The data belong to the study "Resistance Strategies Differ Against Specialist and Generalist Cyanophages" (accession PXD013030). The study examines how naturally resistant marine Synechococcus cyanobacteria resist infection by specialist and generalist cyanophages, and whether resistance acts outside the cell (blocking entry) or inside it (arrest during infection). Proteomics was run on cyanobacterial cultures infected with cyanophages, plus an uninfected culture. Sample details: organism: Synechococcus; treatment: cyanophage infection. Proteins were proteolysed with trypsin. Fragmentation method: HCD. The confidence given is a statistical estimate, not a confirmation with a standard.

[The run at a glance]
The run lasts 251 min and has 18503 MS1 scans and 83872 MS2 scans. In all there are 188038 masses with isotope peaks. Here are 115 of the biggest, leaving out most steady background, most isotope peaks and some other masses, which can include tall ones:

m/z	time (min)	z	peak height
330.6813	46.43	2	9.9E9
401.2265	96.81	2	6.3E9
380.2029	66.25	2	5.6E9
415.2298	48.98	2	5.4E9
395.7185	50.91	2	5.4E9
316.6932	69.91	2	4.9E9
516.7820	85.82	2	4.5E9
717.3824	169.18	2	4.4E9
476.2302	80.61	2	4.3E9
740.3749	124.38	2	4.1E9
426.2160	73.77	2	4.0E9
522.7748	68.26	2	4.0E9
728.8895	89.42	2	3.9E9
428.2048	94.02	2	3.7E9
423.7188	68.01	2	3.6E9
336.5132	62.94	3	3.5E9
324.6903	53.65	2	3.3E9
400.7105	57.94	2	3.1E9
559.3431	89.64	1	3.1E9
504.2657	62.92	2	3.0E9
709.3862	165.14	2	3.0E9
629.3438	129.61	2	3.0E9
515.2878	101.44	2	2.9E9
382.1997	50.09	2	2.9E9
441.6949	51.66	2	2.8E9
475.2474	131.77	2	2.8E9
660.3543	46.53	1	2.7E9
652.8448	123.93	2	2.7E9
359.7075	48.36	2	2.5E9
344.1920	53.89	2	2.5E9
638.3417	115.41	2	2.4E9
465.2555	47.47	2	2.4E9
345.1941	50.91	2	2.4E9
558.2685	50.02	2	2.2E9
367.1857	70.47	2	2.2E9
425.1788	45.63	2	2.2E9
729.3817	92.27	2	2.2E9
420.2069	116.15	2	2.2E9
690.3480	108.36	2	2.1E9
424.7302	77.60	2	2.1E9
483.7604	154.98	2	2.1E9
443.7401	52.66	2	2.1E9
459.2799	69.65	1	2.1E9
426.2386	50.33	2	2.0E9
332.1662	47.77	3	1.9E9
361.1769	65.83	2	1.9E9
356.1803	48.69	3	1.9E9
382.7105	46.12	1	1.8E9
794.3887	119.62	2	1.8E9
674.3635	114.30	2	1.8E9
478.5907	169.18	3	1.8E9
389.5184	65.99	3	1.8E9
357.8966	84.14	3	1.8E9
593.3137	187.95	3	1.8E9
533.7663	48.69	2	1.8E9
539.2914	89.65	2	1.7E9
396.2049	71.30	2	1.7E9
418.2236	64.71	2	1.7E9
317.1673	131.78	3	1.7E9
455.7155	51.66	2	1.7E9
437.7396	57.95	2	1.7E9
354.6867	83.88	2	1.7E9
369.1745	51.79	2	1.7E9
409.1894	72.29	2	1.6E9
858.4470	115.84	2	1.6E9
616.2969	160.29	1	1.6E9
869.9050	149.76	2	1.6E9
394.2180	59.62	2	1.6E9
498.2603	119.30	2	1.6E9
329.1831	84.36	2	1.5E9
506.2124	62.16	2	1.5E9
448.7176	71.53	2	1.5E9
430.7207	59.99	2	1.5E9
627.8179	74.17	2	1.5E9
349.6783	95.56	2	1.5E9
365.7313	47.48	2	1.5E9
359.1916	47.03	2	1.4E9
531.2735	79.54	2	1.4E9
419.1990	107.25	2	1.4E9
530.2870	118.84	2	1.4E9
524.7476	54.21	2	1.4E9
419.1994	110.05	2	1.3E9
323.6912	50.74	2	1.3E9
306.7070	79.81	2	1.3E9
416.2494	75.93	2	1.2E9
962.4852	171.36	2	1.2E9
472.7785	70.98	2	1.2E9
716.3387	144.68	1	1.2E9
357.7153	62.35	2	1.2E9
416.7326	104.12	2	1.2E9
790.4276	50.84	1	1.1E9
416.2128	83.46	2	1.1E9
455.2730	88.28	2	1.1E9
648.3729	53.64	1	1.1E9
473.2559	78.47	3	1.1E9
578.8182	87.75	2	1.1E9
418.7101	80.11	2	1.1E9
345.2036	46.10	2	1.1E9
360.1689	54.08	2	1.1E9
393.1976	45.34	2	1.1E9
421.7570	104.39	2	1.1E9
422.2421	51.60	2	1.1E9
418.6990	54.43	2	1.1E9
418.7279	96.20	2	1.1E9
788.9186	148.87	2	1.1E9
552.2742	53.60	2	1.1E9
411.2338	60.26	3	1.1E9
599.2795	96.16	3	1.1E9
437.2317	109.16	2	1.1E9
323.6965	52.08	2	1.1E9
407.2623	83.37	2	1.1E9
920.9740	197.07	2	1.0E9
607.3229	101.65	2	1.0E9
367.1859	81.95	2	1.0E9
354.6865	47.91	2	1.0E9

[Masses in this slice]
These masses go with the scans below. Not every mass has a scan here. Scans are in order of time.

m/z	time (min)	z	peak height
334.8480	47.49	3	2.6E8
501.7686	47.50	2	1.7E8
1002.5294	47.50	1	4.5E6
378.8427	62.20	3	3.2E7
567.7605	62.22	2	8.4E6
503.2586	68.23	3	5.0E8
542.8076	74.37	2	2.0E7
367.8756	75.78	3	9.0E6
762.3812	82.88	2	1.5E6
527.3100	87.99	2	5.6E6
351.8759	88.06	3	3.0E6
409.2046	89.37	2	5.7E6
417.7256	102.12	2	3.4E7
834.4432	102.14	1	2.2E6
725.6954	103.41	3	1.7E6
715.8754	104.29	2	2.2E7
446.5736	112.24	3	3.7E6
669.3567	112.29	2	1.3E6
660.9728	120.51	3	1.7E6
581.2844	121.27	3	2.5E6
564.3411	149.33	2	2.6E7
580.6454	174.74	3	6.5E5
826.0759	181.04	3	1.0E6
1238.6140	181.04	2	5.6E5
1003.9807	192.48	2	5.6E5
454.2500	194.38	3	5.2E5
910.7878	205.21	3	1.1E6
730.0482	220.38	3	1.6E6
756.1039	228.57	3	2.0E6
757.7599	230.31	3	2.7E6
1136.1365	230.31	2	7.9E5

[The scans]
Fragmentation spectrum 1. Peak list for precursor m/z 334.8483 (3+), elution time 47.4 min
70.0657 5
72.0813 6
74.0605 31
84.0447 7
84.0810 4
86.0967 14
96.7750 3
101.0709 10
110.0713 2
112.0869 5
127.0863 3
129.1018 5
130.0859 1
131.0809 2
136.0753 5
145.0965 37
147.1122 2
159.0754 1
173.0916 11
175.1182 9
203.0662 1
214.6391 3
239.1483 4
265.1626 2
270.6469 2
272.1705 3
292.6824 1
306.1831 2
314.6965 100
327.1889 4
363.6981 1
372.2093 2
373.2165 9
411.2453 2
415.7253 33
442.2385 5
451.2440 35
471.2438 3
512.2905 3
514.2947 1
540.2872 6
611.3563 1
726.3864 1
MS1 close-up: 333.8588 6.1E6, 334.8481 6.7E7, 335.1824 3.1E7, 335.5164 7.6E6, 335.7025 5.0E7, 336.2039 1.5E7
Best candidate: TASDVRPTR
Confidence: confident, 99%
Matched peaks:
ion	m/z
Imm-P	70.0657
Imm-V	72.0813
a(1)	74.0605
Imm-R-NH3	112.0869
internal AS-CO	131.0809
a(2)	145.0965
internal AS	159.0754
b(2)	173.0916
y(1)	175.1182
internal SD	203.0662
y(4)²⁺	265.1626
y(5)-NH3²⁺	306.1831
y(5)²⁺	314.6965
y(6)-NH3²⁺	363.6981
y(6)²⁺	372.2093
y(3)	373.2165
y(7)²⁺	415.7253
y(8)-H2O²⁺	442.2385
y(8)²⁺	451.2440
y(4)-NH3	512.2905
y(5)-NH3	611.3563
y(6)-NH3	726.3864

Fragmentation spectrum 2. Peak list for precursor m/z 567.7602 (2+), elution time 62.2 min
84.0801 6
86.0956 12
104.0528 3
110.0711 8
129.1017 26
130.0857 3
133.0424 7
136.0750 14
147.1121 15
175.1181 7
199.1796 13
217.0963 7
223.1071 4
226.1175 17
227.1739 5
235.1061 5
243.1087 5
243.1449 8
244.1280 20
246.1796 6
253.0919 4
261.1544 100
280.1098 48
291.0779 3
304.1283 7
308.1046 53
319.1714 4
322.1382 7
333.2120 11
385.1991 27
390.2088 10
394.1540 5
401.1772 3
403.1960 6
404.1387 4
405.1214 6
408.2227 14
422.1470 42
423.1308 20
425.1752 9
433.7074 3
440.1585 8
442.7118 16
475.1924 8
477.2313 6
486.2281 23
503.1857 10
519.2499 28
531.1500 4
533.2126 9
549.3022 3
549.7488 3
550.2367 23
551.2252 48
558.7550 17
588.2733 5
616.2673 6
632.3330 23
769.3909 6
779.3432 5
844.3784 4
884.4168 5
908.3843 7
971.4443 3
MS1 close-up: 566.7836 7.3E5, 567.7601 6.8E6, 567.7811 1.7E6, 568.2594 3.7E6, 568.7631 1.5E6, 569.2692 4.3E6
Best candidate: YSDHIEAGSR
Confidence: confident, 99%
Matched peaks:
ion	m/z
Imm-L/I	86.0956
Imm-H	110.0711
Imm-Y	136.0750
y(1)	175.1181
a(2)	223.1071
y(3)	319.1714
y(7)²⁺	385.1991
y(4)	390.2088
y(8)-H2O²⁺	433.7074
y(8)²⁺	442.7118
a(4)	475.1924
y(9)²⁺	486.2281
b(4)	503.1857
y(5)	519.2499
precursor-H2O²⁺	558.7550
a(5)	588.2733
b(5)	616.2673
y(6)	632.3330
y(7)	769.3909
y(8)	884.4168
y(9)	971.4443

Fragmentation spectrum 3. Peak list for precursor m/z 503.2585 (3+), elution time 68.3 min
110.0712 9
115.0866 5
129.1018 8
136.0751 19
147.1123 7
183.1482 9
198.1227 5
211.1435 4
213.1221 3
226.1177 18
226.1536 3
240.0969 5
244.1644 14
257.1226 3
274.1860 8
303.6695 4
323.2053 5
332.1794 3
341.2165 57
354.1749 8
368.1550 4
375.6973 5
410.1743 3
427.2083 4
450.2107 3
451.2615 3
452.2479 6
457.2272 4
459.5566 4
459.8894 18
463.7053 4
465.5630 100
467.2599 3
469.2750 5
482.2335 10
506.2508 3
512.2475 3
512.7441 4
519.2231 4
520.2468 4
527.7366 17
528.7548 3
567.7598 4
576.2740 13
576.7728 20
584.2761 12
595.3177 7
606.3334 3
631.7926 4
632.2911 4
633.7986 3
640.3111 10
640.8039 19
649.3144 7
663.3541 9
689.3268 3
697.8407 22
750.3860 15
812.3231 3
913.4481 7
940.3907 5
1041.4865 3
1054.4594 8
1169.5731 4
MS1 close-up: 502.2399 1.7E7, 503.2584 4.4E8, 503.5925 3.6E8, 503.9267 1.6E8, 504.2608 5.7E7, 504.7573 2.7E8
Best candidate: LPQQQYSGHQPPK
Confidence: confident, 99%
Matched peaks:
ion	m/z
Imm-H	110.0712
y(1)-H2O	129.1018
Imm-Y	136.0751
y(1)	147.1123
a(2)	183.1482
internal PQ-CO	198.1227
b(2)	211.1435
internal PQ	226.1177
y(2)-H2O	226.1536
y(2)	244.1644
internal QQ	257.1226
y(5)²⁺	303.6695
y(3)-H2O	323.2053
y(6)²⁺	332.1794
y(3)	341.2165
internal PQQ	354.1749
y(7)²⁺	375.6973
internal SGHQ	410.1743
y(4)-H2O	451.2615
y(4)-NH3	452.2479
y(8)²⁺	457.2272
y(12)³⁺	465.5630
b(4)	467.2599
y(4)	469.2750
internal PQQQ	482.2335
y(9)-H2O²⁺	512.2475
y(9)-NH3²⁺	512.7441
b(9)²⁺	520.2468
y(10)-NH3²⁺	576.7728
b(10)²⁺	584.2761
b(5)	595.3177
y(5)	606.3334
y(11)-H2O²⁺	640.3111
y(11)-NH3²⁺	640.8039
y(11)²⁺	649.3144
y(6)	663.3541
y(12)-NH3²⁺	689.3268
y(12)²⁺	697.8407
y(7)	750.3860
y(8)	913.4481
y(10)	1169.5731

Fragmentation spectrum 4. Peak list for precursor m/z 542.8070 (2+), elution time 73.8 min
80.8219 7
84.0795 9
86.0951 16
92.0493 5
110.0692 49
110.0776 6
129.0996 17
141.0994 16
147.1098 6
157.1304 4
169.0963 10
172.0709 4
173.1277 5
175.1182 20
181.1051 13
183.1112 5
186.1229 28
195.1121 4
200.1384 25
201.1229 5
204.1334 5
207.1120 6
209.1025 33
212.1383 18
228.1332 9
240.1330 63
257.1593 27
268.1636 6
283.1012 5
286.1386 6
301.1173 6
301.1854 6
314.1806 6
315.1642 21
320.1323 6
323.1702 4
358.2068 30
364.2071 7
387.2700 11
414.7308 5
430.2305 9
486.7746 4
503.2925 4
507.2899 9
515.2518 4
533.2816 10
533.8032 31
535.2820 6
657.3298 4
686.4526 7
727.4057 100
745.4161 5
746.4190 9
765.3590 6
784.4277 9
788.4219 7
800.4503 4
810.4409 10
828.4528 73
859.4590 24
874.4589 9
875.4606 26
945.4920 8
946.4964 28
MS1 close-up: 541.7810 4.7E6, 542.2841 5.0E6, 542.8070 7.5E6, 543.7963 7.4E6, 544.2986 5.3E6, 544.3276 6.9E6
Best candidate: AK[Carbamidomethyl]TPQDVLR
Confidence: possible, 55%
Matched peaks:
ion	m/z
Imm-L/I	86.0951
y(1)	175.1182
b(4)²⁺	228.1332
b(2)-NH3	240.1330
b(2)	257.1593
b(3)	358.2068
y(6)²⁺	364.2071
y(3)	387.2700
y(7)²⁺	414.7308
y(8)²⁺	507.2899
precursor-H2O²⁺	533.8032
y(6)	727.4057
y(7)-H2O	810.4409
y(7)	828.4528

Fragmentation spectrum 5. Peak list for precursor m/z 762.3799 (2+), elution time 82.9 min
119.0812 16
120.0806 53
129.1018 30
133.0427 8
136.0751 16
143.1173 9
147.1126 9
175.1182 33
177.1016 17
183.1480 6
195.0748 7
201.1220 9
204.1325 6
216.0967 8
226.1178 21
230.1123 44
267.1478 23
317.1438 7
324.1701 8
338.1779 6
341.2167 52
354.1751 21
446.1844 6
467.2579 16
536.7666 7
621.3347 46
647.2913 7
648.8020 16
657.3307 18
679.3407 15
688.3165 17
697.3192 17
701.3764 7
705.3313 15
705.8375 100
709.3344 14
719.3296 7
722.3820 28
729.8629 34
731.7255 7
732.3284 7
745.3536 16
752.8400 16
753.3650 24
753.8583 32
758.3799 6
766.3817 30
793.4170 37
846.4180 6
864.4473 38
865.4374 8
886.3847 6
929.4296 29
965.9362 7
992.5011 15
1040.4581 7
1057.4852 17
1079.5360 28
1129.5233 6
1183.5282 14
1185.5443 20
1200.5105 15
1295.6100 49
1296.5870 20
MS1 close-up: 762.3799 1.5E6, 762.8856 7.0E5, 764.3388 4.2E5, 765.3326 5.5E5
Against scan 3, the neutral mass is about 15.99 Da heavier. Recurring here: scan 3's b(4), y(1) and y(3). Shifted by that mass, divided by the ion's charge: that scan's y(6) to 679.3407, y(7) to 766.3817, y(8) to 929.4296, y(10) to 1185.5443, y(12)²⁺ to 705.8375.
Best candidate: LPQQQYSGH[Oxidation]QPPK
Confidence: likely, 70%
Matched peaks:
ion	m/z
y(1)-H2O	129.1018
Imm-Y	136.0751
y(1)	147.1126
a(2)	183.1480
y(3)	341.2167
internal PQQ	354.1751
b(4)	467.2579
y(11)-NH3²⁺	648.8020
y(6)	679.3407
y(12)-NH3²⁺	697.3192
y(12)²⁺	705.8375
internal PQQQYS	732.3284
precursor-H2O²⁺	753.3650
precursor-NH3²⁺	753.8583
b(6)	758.3799
y(7)	766.3817
y(8)	929.4296
y(9)-NH3	1040.4581
y(9)	1057.4852
b(10)	1183.5282
y(10)	1185.5443
y(11)-H2O	1295.6100
y(11)-NH3	1296.5870

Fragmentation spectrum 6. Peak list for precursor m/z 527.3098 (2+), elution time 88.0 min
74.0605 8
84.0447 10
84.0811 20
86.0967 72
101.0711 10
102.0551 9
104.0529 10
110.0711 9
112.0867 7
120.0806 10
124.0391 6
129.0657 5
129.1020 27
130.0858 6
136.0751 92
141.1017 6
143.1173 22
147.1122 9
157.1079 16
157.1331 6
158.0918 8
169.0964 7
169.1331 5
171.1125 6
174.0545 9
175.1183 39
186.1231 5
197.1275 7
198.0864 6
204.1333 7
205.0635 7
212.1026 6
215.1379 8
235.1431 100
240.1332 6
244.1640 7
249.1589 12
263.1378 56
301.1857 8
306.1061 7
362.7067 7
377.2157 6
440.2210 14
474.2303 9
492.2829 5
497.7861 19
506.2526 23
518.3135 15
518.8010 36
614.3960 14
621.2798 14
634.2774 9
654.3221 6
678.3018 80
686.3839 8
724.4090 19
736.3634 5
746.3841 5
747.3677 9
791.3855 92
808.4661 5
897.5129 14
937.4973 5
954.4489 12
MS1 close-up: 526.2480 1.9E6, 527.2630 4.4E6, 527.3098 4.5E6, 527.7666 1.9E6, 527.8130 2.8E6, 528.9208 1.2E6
Best candidate: RPADLALAAR
Confidence: probable, 90%
Matched peaks:
ion	m/z
Imm-L/I	86.0967
Imm-R-NH3	112.0867
y(1)-H2O	157.1079
y(1)-NH3	158.0918
y(1)	175.1183
b(4)	440.2210
precursor-NH3²⁺	518.8010
y(6)	614.3960
b(8)	808.4661
y(9)	897.5129
Probably co-isolated: VYLGDETTR [z=2] - b(2) 263.1378, y(3) 377.2157, y(4) 506.2526, y(5) 621.2798, y(6) 678.3018, y(7) 791.3855, y(8) 954.4489

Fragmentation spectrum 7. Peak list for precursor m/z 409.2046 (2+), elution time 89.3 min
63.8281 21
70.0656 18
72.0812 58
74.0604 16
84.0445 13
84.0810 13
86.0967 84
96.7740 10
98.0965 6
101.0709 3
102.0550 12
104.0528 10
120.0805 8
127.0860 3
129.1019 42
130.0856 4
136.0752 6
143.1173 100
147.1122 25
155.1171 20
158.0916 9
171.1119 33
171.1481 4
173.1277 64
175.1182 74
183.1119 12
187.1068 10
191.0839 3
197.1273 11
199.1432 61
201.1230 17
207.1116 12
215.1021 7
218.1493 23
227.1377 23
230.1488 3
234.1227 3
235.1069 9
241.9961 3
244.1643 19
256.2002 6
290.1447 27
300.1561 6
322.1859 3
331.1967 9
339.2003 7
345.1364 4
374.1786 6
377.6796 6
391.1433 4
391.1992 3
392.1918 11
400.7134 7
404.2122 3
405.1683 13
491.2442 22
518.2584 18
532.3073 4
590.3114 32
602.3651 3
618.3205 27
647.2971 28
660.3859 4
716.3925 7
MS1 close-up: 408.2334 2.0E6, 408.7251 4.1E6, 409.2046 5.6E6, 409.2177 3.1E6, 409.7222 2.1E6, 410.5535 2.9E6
Best candidate: GLELDDR
Confidence: confident, 99%
Matched peaks:
ion	m/z
Imm-E-H2O	84.0445
Imm-L/I	86.0967
Imm-E	102.0550
a(2)	143.1173
y(1)-NH3	158.0916
b(2)	171.1119
y(1)	175.1182
y(2)	290.1447
b(3)	300.1561
y(3)	405.1683
y(4)	518.2584
y(5)	647.2971

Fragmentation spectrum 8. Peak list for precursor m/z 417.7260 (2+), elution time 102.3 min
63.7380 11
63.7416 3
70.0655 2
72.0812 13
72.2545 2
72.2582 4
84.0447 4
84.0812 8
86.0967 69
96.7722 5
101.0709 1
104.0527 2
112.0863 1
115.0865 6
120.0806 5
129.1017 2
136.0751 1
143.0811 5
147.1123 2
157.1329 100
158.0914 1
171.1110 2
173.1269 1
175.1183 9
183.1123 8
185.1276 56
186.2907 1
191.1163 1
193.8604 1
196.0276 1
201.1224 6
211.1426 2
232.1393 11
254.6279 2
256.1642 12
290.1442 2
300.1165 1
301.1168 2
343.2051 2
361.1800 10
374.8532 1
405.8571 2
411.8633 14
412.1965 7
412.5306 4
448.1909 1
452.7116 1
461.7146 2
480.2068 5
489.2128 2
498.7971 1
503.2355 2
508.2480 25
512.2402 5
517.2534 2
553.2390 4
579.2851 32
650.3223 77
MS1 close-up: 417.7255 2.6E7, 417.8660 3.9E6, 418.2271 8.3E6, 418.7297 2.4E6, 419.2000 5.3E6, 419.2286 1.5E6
Best candidate: ALAAFEGR
Confidence: confident, 99%
Matched peaks:
ion	m/z
Imm-E-H2O	84.0447
Imm-L/I	86.0967
Imm-R-NH3	112.0863
internal AA-CO	115.0865
Imm-F	120.0806
internal AA	143.0811
a(2)	157.1329
y(1)-NH3	158.0914
y(1)	175.1183
b(2)	185.1276
y(2)	232.1393
y(4)²⁺	254.6279
b(3)	256.1642
y(5)²⁺	290.1442
y(3)	361.1800
y(4)	508.2480
y(5)	579.2851
y(6)	650.3223

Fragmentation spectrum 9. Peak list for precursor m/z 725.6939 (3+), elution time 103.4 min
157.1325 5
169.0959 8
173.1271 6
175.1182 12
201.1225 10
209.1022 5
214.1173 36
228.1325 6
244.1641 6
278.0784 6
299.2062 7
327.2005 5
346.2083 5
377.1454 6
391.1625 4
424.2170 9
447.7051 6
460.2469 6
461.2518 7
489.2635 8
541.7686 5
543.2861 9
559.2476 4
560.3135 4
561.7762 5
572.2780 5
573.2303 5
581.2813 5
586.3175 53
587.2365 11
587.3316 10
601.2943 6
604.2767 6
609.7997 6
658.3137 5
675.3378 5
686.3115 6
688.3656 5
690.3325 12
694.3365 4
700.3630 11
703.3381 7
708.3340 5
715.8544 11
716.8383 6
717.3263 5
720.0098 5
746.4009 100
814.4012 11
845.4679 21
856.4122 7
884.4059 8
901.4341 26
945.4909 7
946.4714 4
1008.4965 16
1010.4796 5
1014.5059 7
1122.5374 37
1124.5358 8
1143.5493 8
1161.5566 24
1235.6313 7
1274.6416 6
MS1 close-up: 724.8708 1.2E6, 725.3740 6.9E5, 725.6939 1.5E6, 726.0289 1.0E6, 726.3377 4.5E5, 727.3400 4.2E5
Best candidate: ISTTK[Carbamidomethyl]IEDSEISNNPPGSTK
Confidence: unlikely, 20%
Close rivals: ISTTKIE[Carbamidomethyl]DSEISNNPPGSTK [unlikely, 5%]
These differ only in where the modification sits.
Matched peaks for the first candidate:
ion	m/z
a(2)	173.1271
b(2)	201.1225
y(5)	489.2635
y(11)²⁺	572.2780
b(10)²⁺	581.2813
y(6)	586.3175
y(7)	700.3630
precursor-NH3³⁺	720.0098
y(8)	814.4012
y(9)-NH3	884.4059
y(9)	901.4341
b(8)	945.4909
y(10)	1014.5059
y(11)	1143.5493
b(10)	1161.5566
b(11)	1274.6416

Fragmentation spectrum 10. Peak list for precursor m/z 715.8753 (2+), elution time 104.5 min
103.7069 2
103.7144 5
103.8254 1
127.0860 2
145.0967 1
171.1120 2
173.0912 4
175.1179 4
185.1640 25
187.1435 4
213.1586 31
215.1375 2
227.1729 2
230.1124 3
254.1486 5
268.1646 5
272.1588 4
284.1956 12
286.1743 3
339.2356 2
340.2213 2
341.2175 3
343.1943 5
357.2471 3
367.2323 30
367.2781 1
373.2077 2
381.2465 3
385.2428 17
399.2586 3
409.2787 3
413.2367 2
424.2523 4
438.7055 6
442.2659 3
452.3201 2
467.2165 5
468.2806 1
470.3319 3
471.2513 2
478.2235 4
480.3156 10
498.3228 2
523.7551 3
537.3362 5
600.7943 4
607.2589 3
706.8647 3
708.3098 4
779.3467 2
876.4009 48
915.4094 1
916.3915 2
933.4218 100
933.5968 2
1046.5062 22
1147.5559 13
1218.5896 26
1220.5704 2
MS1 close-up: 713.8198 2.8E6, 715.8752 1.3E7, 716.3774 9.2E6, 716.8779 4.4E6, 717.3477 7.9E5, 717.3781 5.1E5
Best candidate: IVATIGPATESSER
Confidence: confident, 99%
Matched peaks:
ion	m/z
internal AT-CO	145.0967
internal VA	171.1120
internal AT	173.0912
y(1)	175.1179
a(2)	185.1640
internal TI-CO	187.1435
b(2)	213.1586
internal TI	215.1375
internal VAT-H2O	254.1486
internal IGP	268.1646
internal VAT	272.1588
b(3)	284.1956
internal ATI	286.1743
internal ATIG	343.1943
a(4)	357.2471
b(4)-H2O	367.2323
b(4)	385.2428
y(8)²⁺	438.7055
y(9)²⁺	467.2165
a(5)	470.3319
y(4)	478.2235
b(5)-H2O	480.3156
b(5)	498.3228
y(10)²⁺	523.7551
b(6)-H2O	537.3362
y(12)-H2O²⁺	600.7943
y(5)	607.2589
precursor-H2O²⁺	706.8647
y(6)	708.3098
y(7)	779.3467
y(8)	876.4009
y(9)-H2O	915.4094
y(9)-NH3	916.3915
y(9)	933.4218
y(10)	1046.5062
y(11)	1147.5559
y(12)	1218.5896

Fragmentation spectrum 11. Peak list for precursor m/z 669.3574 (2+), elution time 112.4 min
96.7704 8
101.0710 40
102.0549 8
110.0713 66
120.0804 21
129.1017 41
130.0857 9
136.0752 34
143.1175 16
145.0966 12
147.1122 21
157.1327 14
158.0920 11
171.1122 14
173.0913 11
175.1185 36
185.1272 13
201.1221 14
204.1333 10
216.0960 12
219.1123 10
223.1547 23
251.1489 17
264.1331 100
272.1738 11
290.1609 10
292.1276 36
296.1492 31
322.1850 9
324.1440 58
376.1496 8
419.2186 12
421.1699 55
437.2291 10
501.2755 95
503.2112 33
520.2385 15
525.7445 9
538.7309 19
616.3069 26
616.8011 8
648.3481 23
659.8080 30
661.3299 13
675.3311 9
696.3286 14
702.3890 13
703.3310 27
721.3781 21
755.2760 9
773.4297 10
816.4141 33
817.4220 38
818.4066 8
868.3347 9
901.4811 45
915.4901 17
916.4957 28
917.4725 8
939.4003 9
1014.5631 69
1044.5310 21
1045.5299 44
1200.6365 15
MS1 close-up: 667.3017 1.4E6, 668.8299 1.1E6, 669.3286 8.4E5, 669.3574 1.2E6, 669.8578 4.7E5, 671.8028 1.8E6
Best candidate: HWLGAAGGGVVGTR
Confidence: probable, 90%
Matched peaks:
ion	m/z
Imm-H	110.0713
y(1)-NH3	158.0920
y(1)	175.1185
a(2)	296.1492
b(2)	324.1440
b(3)-H2O	419.2186
b(3)	437.2291
b(7)-H2O	675.3311
y(8)	702.3890
y(9)	773.4297
y(11)	901.4811
y(12)	1014.5631
b(12)-H2O	1044.5310
y(13)	1200.6365

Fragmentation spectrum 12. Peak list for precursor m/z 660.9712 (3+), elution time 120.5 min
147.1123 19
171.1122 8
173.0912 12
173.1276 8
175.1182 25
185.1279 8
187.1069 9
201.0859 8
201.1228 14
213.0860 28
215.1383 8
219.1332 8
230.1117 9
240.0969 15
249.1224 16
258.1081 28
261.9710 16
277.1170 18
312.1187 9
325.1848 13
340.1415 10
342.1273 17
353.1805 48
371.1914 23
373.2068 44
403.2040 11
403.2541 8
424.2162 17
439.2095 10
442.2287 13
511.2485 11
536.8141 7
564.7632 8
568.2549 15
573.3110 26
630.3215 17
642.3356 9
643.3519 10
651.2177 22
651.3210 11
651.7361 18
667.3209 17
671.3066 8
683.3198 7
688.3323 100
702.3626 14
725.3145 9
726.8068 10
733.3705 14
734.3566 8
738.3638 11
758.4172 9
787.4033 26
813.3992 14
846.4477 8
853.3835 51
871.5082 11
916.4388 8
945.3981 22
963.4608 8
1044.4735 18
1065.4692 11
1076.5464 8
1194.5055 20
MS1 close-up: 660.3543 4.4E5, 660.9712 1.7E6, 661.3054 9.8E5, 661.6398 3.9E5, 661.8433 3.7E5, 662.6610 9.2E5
Best candidate: AMHVEVADPDEVN[Deamidated]GINNR
Confidence: confident, 99%
Matched peaks:
ion	m/z
y(1)	175.1182
b(3)	340.1415
internal PDE	342.1273
y(3)	403.2040
b(4)	439.2095
y(10)²⁺	564.7632
b(5)	568.2549
y(5)	573.3110
b(6)	667.3209
y(6)-NH3	671.3066
y(6)	688.3323
b(7)	738.3638
y(7)	787.4033
b(8)	853.3835
y(8)	916.4388
b(10)	1065.4692
b(11)	1194.5055

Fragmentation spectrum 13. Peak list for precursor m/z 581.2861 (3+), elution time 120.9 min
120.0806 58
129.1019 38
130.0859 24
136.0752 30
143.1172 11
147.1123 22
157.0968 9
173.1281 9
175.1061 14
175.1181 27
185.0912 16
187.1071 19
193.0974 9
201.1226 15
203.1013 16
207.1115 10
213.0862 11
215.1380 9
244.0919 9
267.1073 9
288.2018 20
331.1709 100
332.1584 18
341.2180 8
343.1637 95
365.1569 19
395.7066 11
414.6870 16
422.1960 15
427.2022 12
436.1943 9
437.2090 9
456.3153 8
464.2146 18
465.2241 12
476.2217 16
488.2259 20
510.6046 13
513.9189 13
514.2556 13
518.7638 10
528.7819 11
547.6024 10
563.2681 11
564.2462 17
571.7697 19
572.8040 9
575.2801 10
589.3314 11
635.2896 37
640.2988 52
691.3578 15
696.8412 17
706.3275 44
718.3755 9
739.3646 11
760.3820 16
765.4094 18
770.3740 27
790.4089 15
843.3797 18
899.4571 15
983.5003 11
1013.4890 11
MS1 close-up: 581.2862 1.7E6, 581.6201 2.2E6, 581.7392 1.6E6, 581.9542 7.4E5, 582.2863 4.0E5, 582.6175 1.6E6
Best candidate: TTFLHEAVHAAQTC[Carbamidomethyl]R
Confidence: confident, 99%
Matched peaks:
ion	m/z
Imm-F	120.0806
a(2)	175.1061
y(1)	175.1181
b(2)-H2O	185.0912
b(2)	203.1013
b(3)-H2O	332.1584
y(7)²⁺	422.1960
y(3)	436.1943
internal HEAV	437.2090
y(13)³⁺	513.9189
y(13)³⁺ 13C	514.2556
b(9)²⁺	518.7638
y(14)³⁺	547.6024
y(10)²⁺	571.7697
precursor-H2O³⁺	575.2801
y(5)	635.2896
y(11)²⁺	640.2988
y(12)²⁺	696.8412
y(6)	706.3275
y(13)²⁺	770.3740
y(7)	843.3797
b(8)	899.4571
y(9)	1013.4890

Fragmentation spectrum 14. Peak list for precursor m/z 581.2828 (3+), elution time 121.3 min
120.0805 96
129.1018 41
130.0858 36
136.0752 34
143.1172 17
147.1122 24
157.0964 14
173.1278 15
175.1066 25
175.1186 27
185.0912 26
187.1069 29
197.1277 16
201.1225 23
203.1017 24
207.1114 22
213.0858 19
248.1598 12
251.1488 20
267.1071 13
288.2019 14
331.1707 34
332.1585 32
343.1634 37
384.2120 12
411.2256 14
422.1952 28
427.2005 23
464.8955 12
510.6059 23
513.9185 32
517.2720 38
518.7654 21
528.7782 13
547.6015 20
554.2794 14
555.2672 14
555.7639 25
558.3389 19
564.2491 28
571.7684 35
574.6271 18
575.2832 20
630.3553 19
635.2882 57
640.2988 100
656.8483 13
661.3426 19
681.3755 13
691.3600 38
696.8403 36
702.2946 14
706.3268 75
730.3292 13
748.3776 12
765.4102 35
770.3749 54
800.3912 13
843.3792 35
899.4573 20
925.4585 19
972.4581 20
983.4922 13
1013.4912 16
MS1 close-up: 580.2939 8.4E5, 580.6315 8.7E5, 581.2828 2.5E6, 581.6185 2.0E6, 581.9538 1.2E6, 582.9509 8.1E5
The same precursor as scan 13 and at about the same time. Recurring here: that scan's y(7)²⁺, y(9), y(10)²⁺, y(11)²⁺, y(12)²⁺, y(13)²⁺, y(13)³⁺ and y(14)³⁺.
Best candidate: TTFLHEAVHAAQTC[Carbamidomethyl]R
Confidence: confident, 99%
Matched peaks:
ion	m/z
Imm-F	120.0805
a(2)	175.1066
y(1)	175.1186
b(2)-H2O	185.0912
b(2)	203.1017
internal LH	251.1488
internal HE	267.1071
b(3)-H2O	332.1585
y(7)²⁺	422.1952
y(12)³⁺	464.8955
y(13)³⁺	513.9185
b(9)²⁺	518.7654
y(14)³⁺	547.6015
b(10)²⁺	554.2794
y(4)	564.2491
y(10)²⁺	571.7684
precursor-H2O³⁺	575.2832
y(5)	635.2882
y(11)²⁺	640.2988
y(12)²⁺	696.8403
y(6)	706.3268
y(13)²⁺	770.3749
b(7)	800.3912
y(7)	843.3792
b(8)	899.4573
y(9)	1013.4912

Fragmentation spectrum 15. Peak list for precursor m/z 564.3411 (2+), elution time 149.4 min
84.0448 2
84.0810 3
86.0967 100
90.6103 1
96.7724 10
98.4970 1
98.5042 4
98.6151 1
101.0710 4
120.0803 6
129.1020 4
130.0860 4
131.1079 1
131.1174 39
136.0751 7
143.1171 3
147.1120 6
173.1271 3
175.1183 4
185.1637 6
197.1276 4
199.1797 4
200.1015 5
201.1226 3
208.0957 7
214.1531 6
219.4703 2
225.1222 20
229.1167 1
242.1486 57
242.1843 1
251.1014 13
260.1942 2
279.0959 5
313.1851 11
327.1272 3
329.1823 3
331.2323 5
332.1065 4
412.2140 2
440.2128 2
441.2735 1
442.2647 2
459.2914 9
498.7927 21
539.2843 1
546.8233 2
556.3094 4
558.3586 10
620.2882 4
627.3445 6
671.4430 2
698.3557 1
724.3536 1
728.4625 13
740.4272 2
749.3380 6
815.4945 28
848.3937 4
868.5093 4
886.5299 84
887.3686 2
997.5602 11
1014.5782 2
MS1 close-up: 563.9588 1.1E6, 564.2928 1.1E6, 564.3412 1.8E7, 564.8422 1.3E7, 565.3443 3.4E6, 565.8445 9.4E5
Best candidate: LQASGLVQALK
Confidence: confident, 99%
Matched peaks:
ion	m/z
Imm-Q-NH3	84.0448
Imm-K-NH3	84.0810
Imm-L/I	86.0967
Imm-Q	101.0710
y(1)-H2O	129.1020
y(1)-NH3	130.0860
y(1)	147.1120
internal QA	200.1015
a(2)	214.1531
b(2)-NH3	225.1222
b(2)	242.1486
y(2)-H2O	242.1843
y(2)	260.1942
b(3)	313.1851
internal ASGL	329.1823
y(3)	331.2323
b(5)-NH3	440.2128
y(4)-NH3	442.2647
y(4)	459.2914
y(10)-H2O²⁺	498.7927
y(5)	558.3586
y(6)	671.4430
y(7)	728.4625
y(8)	815.4945
y(9)	886.5299
y(10)-NH3	997.5602

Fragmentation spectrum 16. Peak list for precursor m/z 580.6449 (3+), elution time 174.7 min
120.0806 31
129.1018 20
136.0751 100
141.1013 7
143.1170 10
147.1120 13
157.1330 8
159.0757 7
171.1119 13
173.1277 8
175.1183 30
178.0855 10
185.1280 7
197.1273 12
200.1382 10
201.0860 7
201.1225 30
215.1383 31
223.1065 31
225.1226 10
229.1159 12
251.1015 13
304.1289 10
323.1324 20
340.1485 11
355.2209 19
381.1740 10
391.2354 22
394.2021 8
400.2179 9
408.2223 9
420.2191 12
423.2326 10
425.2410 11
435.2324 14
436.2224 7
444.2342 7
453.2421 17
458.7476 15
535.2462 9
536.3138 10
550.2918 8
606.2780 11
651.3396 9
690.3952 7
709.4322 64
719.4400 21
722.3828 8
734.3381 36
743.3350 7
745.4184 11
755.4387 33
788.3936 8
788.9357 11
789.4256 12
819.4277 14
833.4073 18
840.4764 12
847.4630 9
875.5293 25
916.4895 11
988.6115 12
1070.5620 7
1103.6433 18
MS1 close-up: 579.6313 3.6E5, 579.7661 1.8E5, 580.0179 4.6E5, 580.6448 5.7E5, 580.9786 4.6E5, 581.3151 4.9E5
Best candidate: YSGTDIDLGVSLKPFK
Confidence: confident, 99%
Matched peaks:
ion	m/z
Imm-F	120.0806
y(1)-H2O	129.1018
Imm-Y	136.0751
y(1)	147.1120
a(2)	223.1065
b(2)	251.1015
y(3)	391.2354
y(6)	719.4400
y(14)²⁺	745.4184
b(15)-H2O²⁺	788.3936
y(15)²⁺	788.9357
y(8)	875.5293
y(9)	988.6115
y(10)	1103.6433

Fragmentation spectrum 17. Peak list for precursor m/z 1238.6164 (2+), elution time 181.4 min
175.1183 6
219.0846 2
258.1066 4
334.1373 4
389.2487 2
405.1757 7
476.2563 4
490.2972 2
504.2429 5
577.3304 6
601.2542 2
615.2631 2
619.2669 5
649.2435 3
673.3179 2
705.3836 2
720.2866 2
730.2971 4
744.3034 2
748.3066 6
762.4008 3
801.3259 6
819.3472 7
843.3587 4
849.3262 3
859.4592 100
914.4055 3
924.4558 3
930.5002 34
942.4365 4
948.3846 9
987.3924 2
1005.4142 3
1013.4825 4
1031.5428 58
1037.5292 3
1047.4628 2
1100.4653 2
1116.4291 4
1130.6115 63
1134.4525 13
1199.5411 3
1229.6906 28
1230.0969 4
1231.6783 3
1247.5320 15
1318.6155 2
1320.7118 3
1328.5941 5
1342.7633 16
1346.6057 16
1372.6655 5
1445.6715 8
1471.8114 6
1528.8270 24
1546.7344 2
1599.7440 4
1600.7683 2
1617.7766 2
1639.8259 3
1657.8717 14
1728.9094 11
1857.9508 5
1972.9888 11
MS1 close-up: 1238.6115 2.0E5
Best candidate: FGEAVDEAEGELVVTAPGGASTTLR
Confidence: confident, 99%
Matched peaks:
ion	m/z
y(1)	175.1183
internal GEA	258.1066
b(3)	334.1373
y(3)	389.2487
b(4)	405.1757
y(4)	490.2972
b(5)	504.2429
y(5)	577.3304
b(6)-H2O	601.2542
b(6)	619.2669
y(7)	705.3836
b(7)-H2O	730.2971
b(7)	748.3066
y(8)	762.4008
b(8)	819.3472
y(9)	859.4592
y(10)	930.5002
b(9)	948.3846
b(10)-H2O	987.3924
b(10)	1005.4142
y(11)	1031.5428
b(11)-H2O	1116.4291
y(12)	1130.6115
b(11)	1134.4525
y(13)	1229.6906
precursor-NH3²⁺	1230.0969
b(12)	1247.5320
a(13)	1318.6155
b(13)-H2O	1328.5941
y(14)	1342.7633
b(13)	1346.6057
b(14)	1445.6715
y(15)	1471.8114
y(16)	1528.8270
b(15)	1546.7344
b(16)-H2O	1599.7440
b(16)	1617.7766
y(17)	1657.8717
y(18)	1728.9094
y(19)	1857.9508
y(20)	1972.9888

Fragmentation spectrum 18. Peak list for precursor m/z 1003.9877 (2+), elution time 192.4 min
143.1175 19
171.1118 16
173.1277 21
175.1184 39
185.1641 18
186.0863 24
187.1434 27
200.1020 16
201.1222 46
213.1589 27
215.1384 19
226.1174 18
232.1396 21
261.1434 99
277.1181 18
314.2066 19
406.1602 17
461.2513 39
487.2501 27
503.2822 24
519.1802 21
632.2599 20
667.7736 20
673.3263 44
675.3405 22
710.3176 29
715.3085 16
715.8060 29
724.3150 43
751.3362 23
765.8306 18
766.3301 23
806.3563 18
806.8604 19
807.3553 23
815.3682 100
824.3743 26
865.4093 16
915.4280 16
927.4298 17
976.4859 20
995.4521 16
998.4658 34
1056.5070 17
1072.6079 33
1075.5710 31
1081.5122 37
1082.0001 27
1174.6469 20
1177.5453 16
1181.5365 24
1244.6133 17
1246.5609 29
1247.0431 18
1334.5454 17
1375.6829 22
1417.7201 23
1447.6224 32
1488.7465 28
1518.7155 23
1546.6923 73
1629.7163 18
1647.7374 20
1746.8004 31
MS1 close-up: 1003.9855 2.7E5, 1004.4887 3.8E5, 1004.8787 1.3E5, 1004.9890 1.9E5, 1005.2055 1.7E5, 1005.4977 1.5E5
Best candidate: ANSMDIAMDRDNLVTVIE
Confidence: likely, 75%
Matched peaks:
ion	m/z
b(2)	186.0863
y(2)	261.1434
internal LVT	314.2066
b(5)	519.1802
b(12)²⁺	667.7736
b(13)-H2O²⁺	715.3085
b(13)-NH3²⁺	715.8060
b(13)²⁺	724.3150
b(15)-H2O²⁺	815.3682
b(15)²⁺	824.3743
precursor-NH3²⁺	995.4521
b(12)	1334.5454
y(12)	1375.6829
b(13)	1447.6224
b(14)	1546.6923
b(15)-H2O	1629.7163
b(15)	1647.7374
b(16)	1746.8004

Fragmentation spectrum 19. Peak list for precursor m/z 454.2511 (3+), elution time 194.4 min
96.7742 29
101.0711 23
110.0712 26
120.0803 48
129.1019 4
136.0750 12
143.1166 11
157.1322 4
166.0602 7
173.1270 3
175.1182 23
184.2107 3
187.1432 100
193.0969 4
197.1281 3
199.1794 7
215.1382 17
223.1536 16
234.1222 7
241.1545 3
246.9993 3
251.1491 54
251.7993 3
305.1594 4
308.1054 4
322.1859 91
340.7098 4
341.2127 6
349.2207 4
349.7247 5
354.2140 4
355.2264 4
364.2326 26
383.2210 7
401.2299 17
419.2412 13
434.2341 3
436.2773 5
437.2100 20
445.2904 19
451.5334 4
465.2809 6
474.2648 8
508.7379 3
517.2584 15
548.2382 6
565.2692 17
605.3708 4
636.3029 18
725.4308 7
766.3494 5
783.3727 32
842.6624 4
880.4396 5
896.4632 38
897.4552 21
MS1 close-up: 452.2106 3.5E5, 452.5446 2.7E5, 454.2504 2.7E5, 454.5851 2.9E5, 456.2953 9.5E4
Best candidate: TLLHLFAQDFR
Confidence: confident, 99%
Matched peaks:
ion	m/z
Imm-Q	101.0711
Imm-H	110.0712
Imm-F	120.0803
y(1)	175.1182
a(2)	187.1432
b(2)-H2O	197.1281
b(2)	215.1382
internal LH-CO	223.1536
internal LH	251.1491
y(2)-NH3	305.1594
y(2)	322.1859
b(6)-H2O²⁺	354.2140
internal LLH	364.2326
y(3)	437.2100
b(4)	465.2809
y(8)²⁺	517.2584
y(4)-NH3	548.2382
y(4)	565.2692
y(5)	636.3029
b(6)	725.4308
y(6)-NH3	766.3494
y(6)	783.3727
y(7)	896.4632

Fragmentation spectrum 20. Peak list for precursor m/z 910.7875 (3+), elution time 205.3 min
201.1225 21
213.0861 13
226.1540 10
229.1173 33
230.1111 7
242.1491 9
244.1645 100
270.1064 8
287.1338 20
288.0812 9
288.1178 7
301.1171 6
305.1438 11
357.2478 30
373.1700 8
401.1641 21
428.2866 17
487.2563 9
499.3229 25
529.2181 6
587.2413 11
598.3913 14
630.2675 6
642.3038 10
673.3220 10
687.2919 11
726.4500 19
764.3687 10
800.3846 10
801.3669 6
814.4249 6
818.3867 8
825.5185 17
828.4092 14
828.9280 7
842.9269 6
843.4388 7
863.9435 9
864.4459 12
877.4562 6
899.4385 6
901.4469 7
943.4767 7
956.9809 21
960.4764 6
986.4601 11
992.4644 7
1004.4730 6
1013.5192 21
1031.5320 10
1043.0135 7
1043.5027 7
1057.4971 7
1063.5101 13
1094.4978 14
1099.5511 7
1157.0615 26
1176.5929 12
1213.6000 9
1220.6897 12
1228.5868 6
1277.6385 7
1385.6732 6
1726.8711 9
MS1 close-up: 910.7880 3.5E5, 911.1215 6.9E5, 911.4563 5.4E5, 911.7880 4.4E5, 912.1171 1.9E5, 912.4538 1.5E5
Best candidate: unassigned

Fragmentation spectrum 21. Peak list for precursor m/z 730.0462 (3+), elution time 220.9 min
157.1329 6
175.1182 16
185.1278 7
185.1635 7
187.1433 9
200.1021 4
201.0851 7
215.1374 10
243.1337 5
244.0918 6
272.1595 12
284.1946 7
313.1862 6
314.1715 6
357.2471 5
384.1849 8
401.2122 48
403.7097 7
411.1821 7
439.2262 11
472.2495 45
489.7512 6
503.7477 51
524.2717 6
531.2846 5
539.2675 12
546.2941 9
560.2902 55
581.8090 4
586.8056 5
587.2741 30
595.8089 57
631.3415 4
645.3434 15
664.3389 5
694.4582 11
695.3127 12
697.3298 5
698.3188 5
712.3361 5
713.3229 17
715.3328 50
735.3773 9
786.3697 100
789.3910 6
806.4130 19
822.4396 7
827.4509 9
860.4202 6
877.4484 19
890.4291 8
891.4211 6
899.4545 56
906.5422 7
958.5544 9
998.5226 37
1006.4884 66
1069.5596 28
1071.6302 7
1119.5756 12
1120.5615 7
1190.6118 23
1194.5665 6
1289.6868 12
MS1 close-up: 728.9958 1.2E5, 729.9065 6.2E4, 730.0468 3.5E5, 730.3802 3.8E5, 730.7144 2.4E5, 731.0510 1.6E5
Best candidate: LGHGLADAAAEIAVLAQDAPER
Confidence: confident, 99%
Matched peaks:
ion	m/z
internal LA-CO	157.1329
y(1)	175.1182
internal LA	185.1278
internal AQ	200.1021
internal AE	201.0851
internal EI-CO	215.1374
internal EI	243.1337
internal QD	244.0918
internal IAV	284.1946
internal LAQ	313.1862
internal AEI	314.1715
y(3)-NH3	384.1849
y(3)	401.2122
b(9)²⁺	403.7097
b(10)²⁺	439.2262
y(4)	472.2495
b(11)²⁺	503.7477
b(12)²⁺	560.2902
b(13)-H2O²⁺	586.8056
y(5)	587.2741
b(13)²⁺	595.8089
b(14)²⁺	645.3434
b(7)	664.3389
y(6)-H2O	697.3298
y(6)	715.3328
b(8)	735.3773
y(7)	786.3697
b(9)	806.4130
b(10)	877.4484
y(8)	899.4545
y(9)	998.5226
b(11)	1006.4884
y(10)	1069.5596
b(12)	1119.5756
b(13)	1190.6118
b(14)	1289.6868

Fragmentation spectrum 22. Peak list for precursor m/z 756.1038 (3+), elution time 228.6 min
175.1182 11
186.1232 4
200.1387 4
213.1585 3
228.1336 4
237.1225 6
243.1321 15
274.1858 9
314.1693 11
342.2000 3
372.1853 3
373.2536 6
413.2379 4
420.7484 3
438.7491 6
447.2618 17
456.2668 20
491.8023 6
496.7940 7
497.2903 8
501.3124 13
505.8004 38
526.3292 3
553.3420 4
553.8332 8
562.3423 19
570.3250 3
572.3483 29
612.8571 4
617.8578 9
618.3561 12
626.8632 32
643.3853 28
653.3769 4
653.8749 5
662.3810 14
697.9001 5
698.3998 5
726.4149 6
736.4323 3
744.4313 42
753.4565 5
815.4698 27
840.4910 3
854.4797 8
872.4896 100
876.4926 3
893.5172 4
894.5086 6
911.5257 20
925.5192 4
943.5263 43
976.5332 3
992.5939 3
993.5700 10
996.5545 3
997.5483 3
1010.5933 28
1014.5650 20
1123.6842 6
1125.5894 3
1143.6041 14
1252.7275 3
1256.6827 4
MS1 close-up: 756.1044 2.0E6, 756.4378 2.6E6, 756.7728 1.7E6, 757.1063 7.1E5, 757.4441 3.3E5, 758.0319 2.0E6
Best candidate: QVLK[Carbamidomethyl]NLSAVLEAAGATAAQVVR
Confidence: likely, 70%
Matched peaks:
ion	m/z
y(1)	175.1182
a(2)	200.1387
internal VL	213.1585
b(2)	228.1336
internal LE	243.1321
y(2)	274.1858
internal LEA	314.1693
internal VLE	342.2000
internal TAAQ	372.1853
y(3)	373.2536
internal AVLE	413.2379
b(7)²⁺	420.7484
b(8)-H2O²⁺	447.2618
b(8)²⁺	456.2668
b(9)-H2O²⁺	496.7940
b(9)-NH3²⁺	497.2903
y(4)	501.3124
b(9)²⁺	505.8004
b(4)	526.3292
b(10)-H2O²⁺	553.3420
b(10)-NH3²⁺	553.8332
b(10)²⁺	562.3423
y(5)	572.3483
b(11)-H2O²⁺	617.8578
b(11)-NH3²⁺	618.3561
b(11)²⁺	626.8632
y(6)	643.3853
b(12)-H2O²⁺	653.3769
b(12)-NH3²⁺	653.8749
b(12)²⁺	662.3810
b(13)²⁺	697.9001
b(13)²⁺ 13C	698.3998
b(14)²⁺	726.4149
b(6)-NH3	736.4323
y(7)	744.4313
b(6)	753.4565
y(8)	815.4698
b(7)	840.4910
y(9)-H2O	854.4797
y(9)	872.4896
b(8)-H2O	893.5172
b(8)	911.5257
y(10)-H2O	925.5192
y(10)	943.5263
b(9)-NH3	993.5700
y(11)-H2O	996.5545
b(9)	1010.5933
y(11)	1014.5650
b(10)	1123.6842
y(12)-H2O	1125.5894
y(12)	1143.6041
b(11)	1252.7275
y(13)	1256.6827

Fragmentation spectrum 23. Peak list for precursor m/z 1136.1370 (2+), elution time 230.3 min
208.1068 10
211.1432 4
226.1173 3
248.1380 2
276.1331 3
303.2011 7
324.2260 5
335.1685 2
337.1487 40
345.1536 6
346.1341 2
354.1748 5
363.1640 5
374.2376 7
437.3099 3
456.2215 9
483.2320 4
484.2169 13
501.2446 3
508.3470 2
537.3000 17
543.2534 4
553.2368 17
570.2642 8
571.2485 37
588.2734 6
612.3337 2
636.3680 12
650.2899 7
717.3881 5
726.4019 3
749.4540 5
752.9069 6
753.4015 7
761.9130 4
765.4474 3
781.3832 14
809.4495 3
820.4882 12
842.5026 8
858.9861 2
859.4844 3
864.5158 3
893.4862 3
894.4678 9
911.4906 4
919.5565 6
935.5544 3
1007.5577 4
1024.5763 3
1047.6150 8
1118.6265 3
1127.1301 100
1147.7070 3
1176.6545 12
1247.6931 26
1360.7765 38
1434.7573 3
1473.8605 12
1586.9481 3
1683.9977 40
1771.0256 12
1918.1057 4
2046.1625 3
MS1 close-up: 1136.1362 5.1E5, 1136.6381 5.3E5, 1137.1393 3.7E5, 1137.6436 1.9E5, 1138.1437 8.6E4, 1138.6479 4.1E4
Best candidate: QPQFSPLILAEQVAIVYAGVK
Confidence: confident, 99%
Matched peaks:
ion	m/z
b(2)-H2O	208.1068
internal PL	211.1432
b(2)	226.1173
internal QF-CO	248.1380
internal QF	276.1331
y(3)	303.2011
internal PLI	324.2260
b(3)-NH3	337.1487
internal QFS-H2O	345.1536
b(3)	354.1748
internal QFS	363.1640
y(4)	374.2376
internal PLIL	437.3099
b(4)-H2O	483.2320
b(4)-NH3	484.2169
b(4)	501.2446
internal PLILA	508.3470
y(5)	537.3000
b(5)-H2O	570.2642
b(5)-NH3	571.2485
b(5)	588.2734
y(6)	636.3680
y(7)	749.4540
b(7)-NH3	781.3832
y(8)	820.4882
y(16)²⁺	842.5026
b(8)-H2O	893.4862
b(8)-NH3	894.4678
b(8)	911.4906
y(9)	919.5565
b(9)-NH3	1007.5577
b(9)	1024.5763
y(10)	1047.6150
precursor-H2O²⁺	1127.1301
y(11)	1176.6545
y(12)	1247.6931
y(13)	1360.7765
b(13)-NH3	1434.7573
y(14)	1473.8605
y(15)	1586.9481
y(16)	1683.9977
y(17)	1771.0256
y(18)	1918.1057
y(19)	2046.1625

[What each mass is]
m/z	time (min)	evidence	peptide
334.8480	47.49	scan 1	TASDVRPTR
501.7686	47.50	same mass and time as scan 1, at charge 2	TASDVRPTR
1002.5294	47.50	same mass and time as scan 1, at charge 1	TASDVRPTR
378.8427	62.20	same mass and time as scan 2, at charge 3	YSDHIEAGSR
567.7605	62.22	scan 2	YSDHIEAGSR
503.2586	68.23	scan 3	LPQQQYSGHQPPK
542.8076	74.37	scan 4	AK[Carbamidomethyl]TPQDVLR (uncertain)
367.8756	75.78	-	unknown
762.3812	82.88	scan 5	LPQQQYSGH[Oxidation]QPPK (uncertain)
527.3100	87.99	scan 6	RPADLALAAR
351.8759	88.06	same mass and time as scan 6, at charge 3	RPADLALAAR
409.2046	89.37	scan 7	GLELDDR
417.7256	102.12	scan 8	ALAAFEGR
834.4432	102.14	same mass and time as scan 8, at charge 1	ALAAFEGR
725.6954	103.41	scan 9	ISTTK[Carbamidomethyl]IEDSEISNNPPGSTK (only a guess)
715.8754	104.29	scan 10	IVATIGPATESSER
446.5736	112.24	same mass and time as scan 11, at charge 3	HWLGAAGGGVVGTR
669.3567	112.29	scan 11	HWLGAAGGGVVGTR
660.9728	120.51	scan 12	AMHVEVADPDEVN[Deamidated]GINNR
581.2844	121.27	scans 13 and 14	TTFLHEAVHAAQTC[Carbamidomethyl]R
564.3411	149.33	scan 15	LQASGLVQALK
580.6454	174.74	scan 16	YSGTDIDLGVSLKPFK
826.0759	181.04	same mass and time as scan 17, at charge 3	FGEAVDEAEGELVVTAPGGASTTLR
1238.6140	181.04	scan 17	FGEAVDEAEGELVVTAPGGASTTLR
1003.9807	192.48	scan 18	ANSMDIAMDRDNLVTVIE (uncertain)
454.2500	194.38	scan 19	TLLHLFAQDFR
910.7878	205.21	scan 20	unknown
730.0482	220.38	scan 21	LGHGLADAAAEIAVLAQDAPER
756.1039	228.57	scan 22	QVLK[Carbamidomethyl]NLSAVLEAAGATAAQVVR (uncertain)
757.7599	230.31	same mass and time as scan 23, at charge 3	QPQFSPLILAEQVAIVYAGVK
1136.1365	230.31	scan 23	QPQFSPLILAEQVAIVYAGVK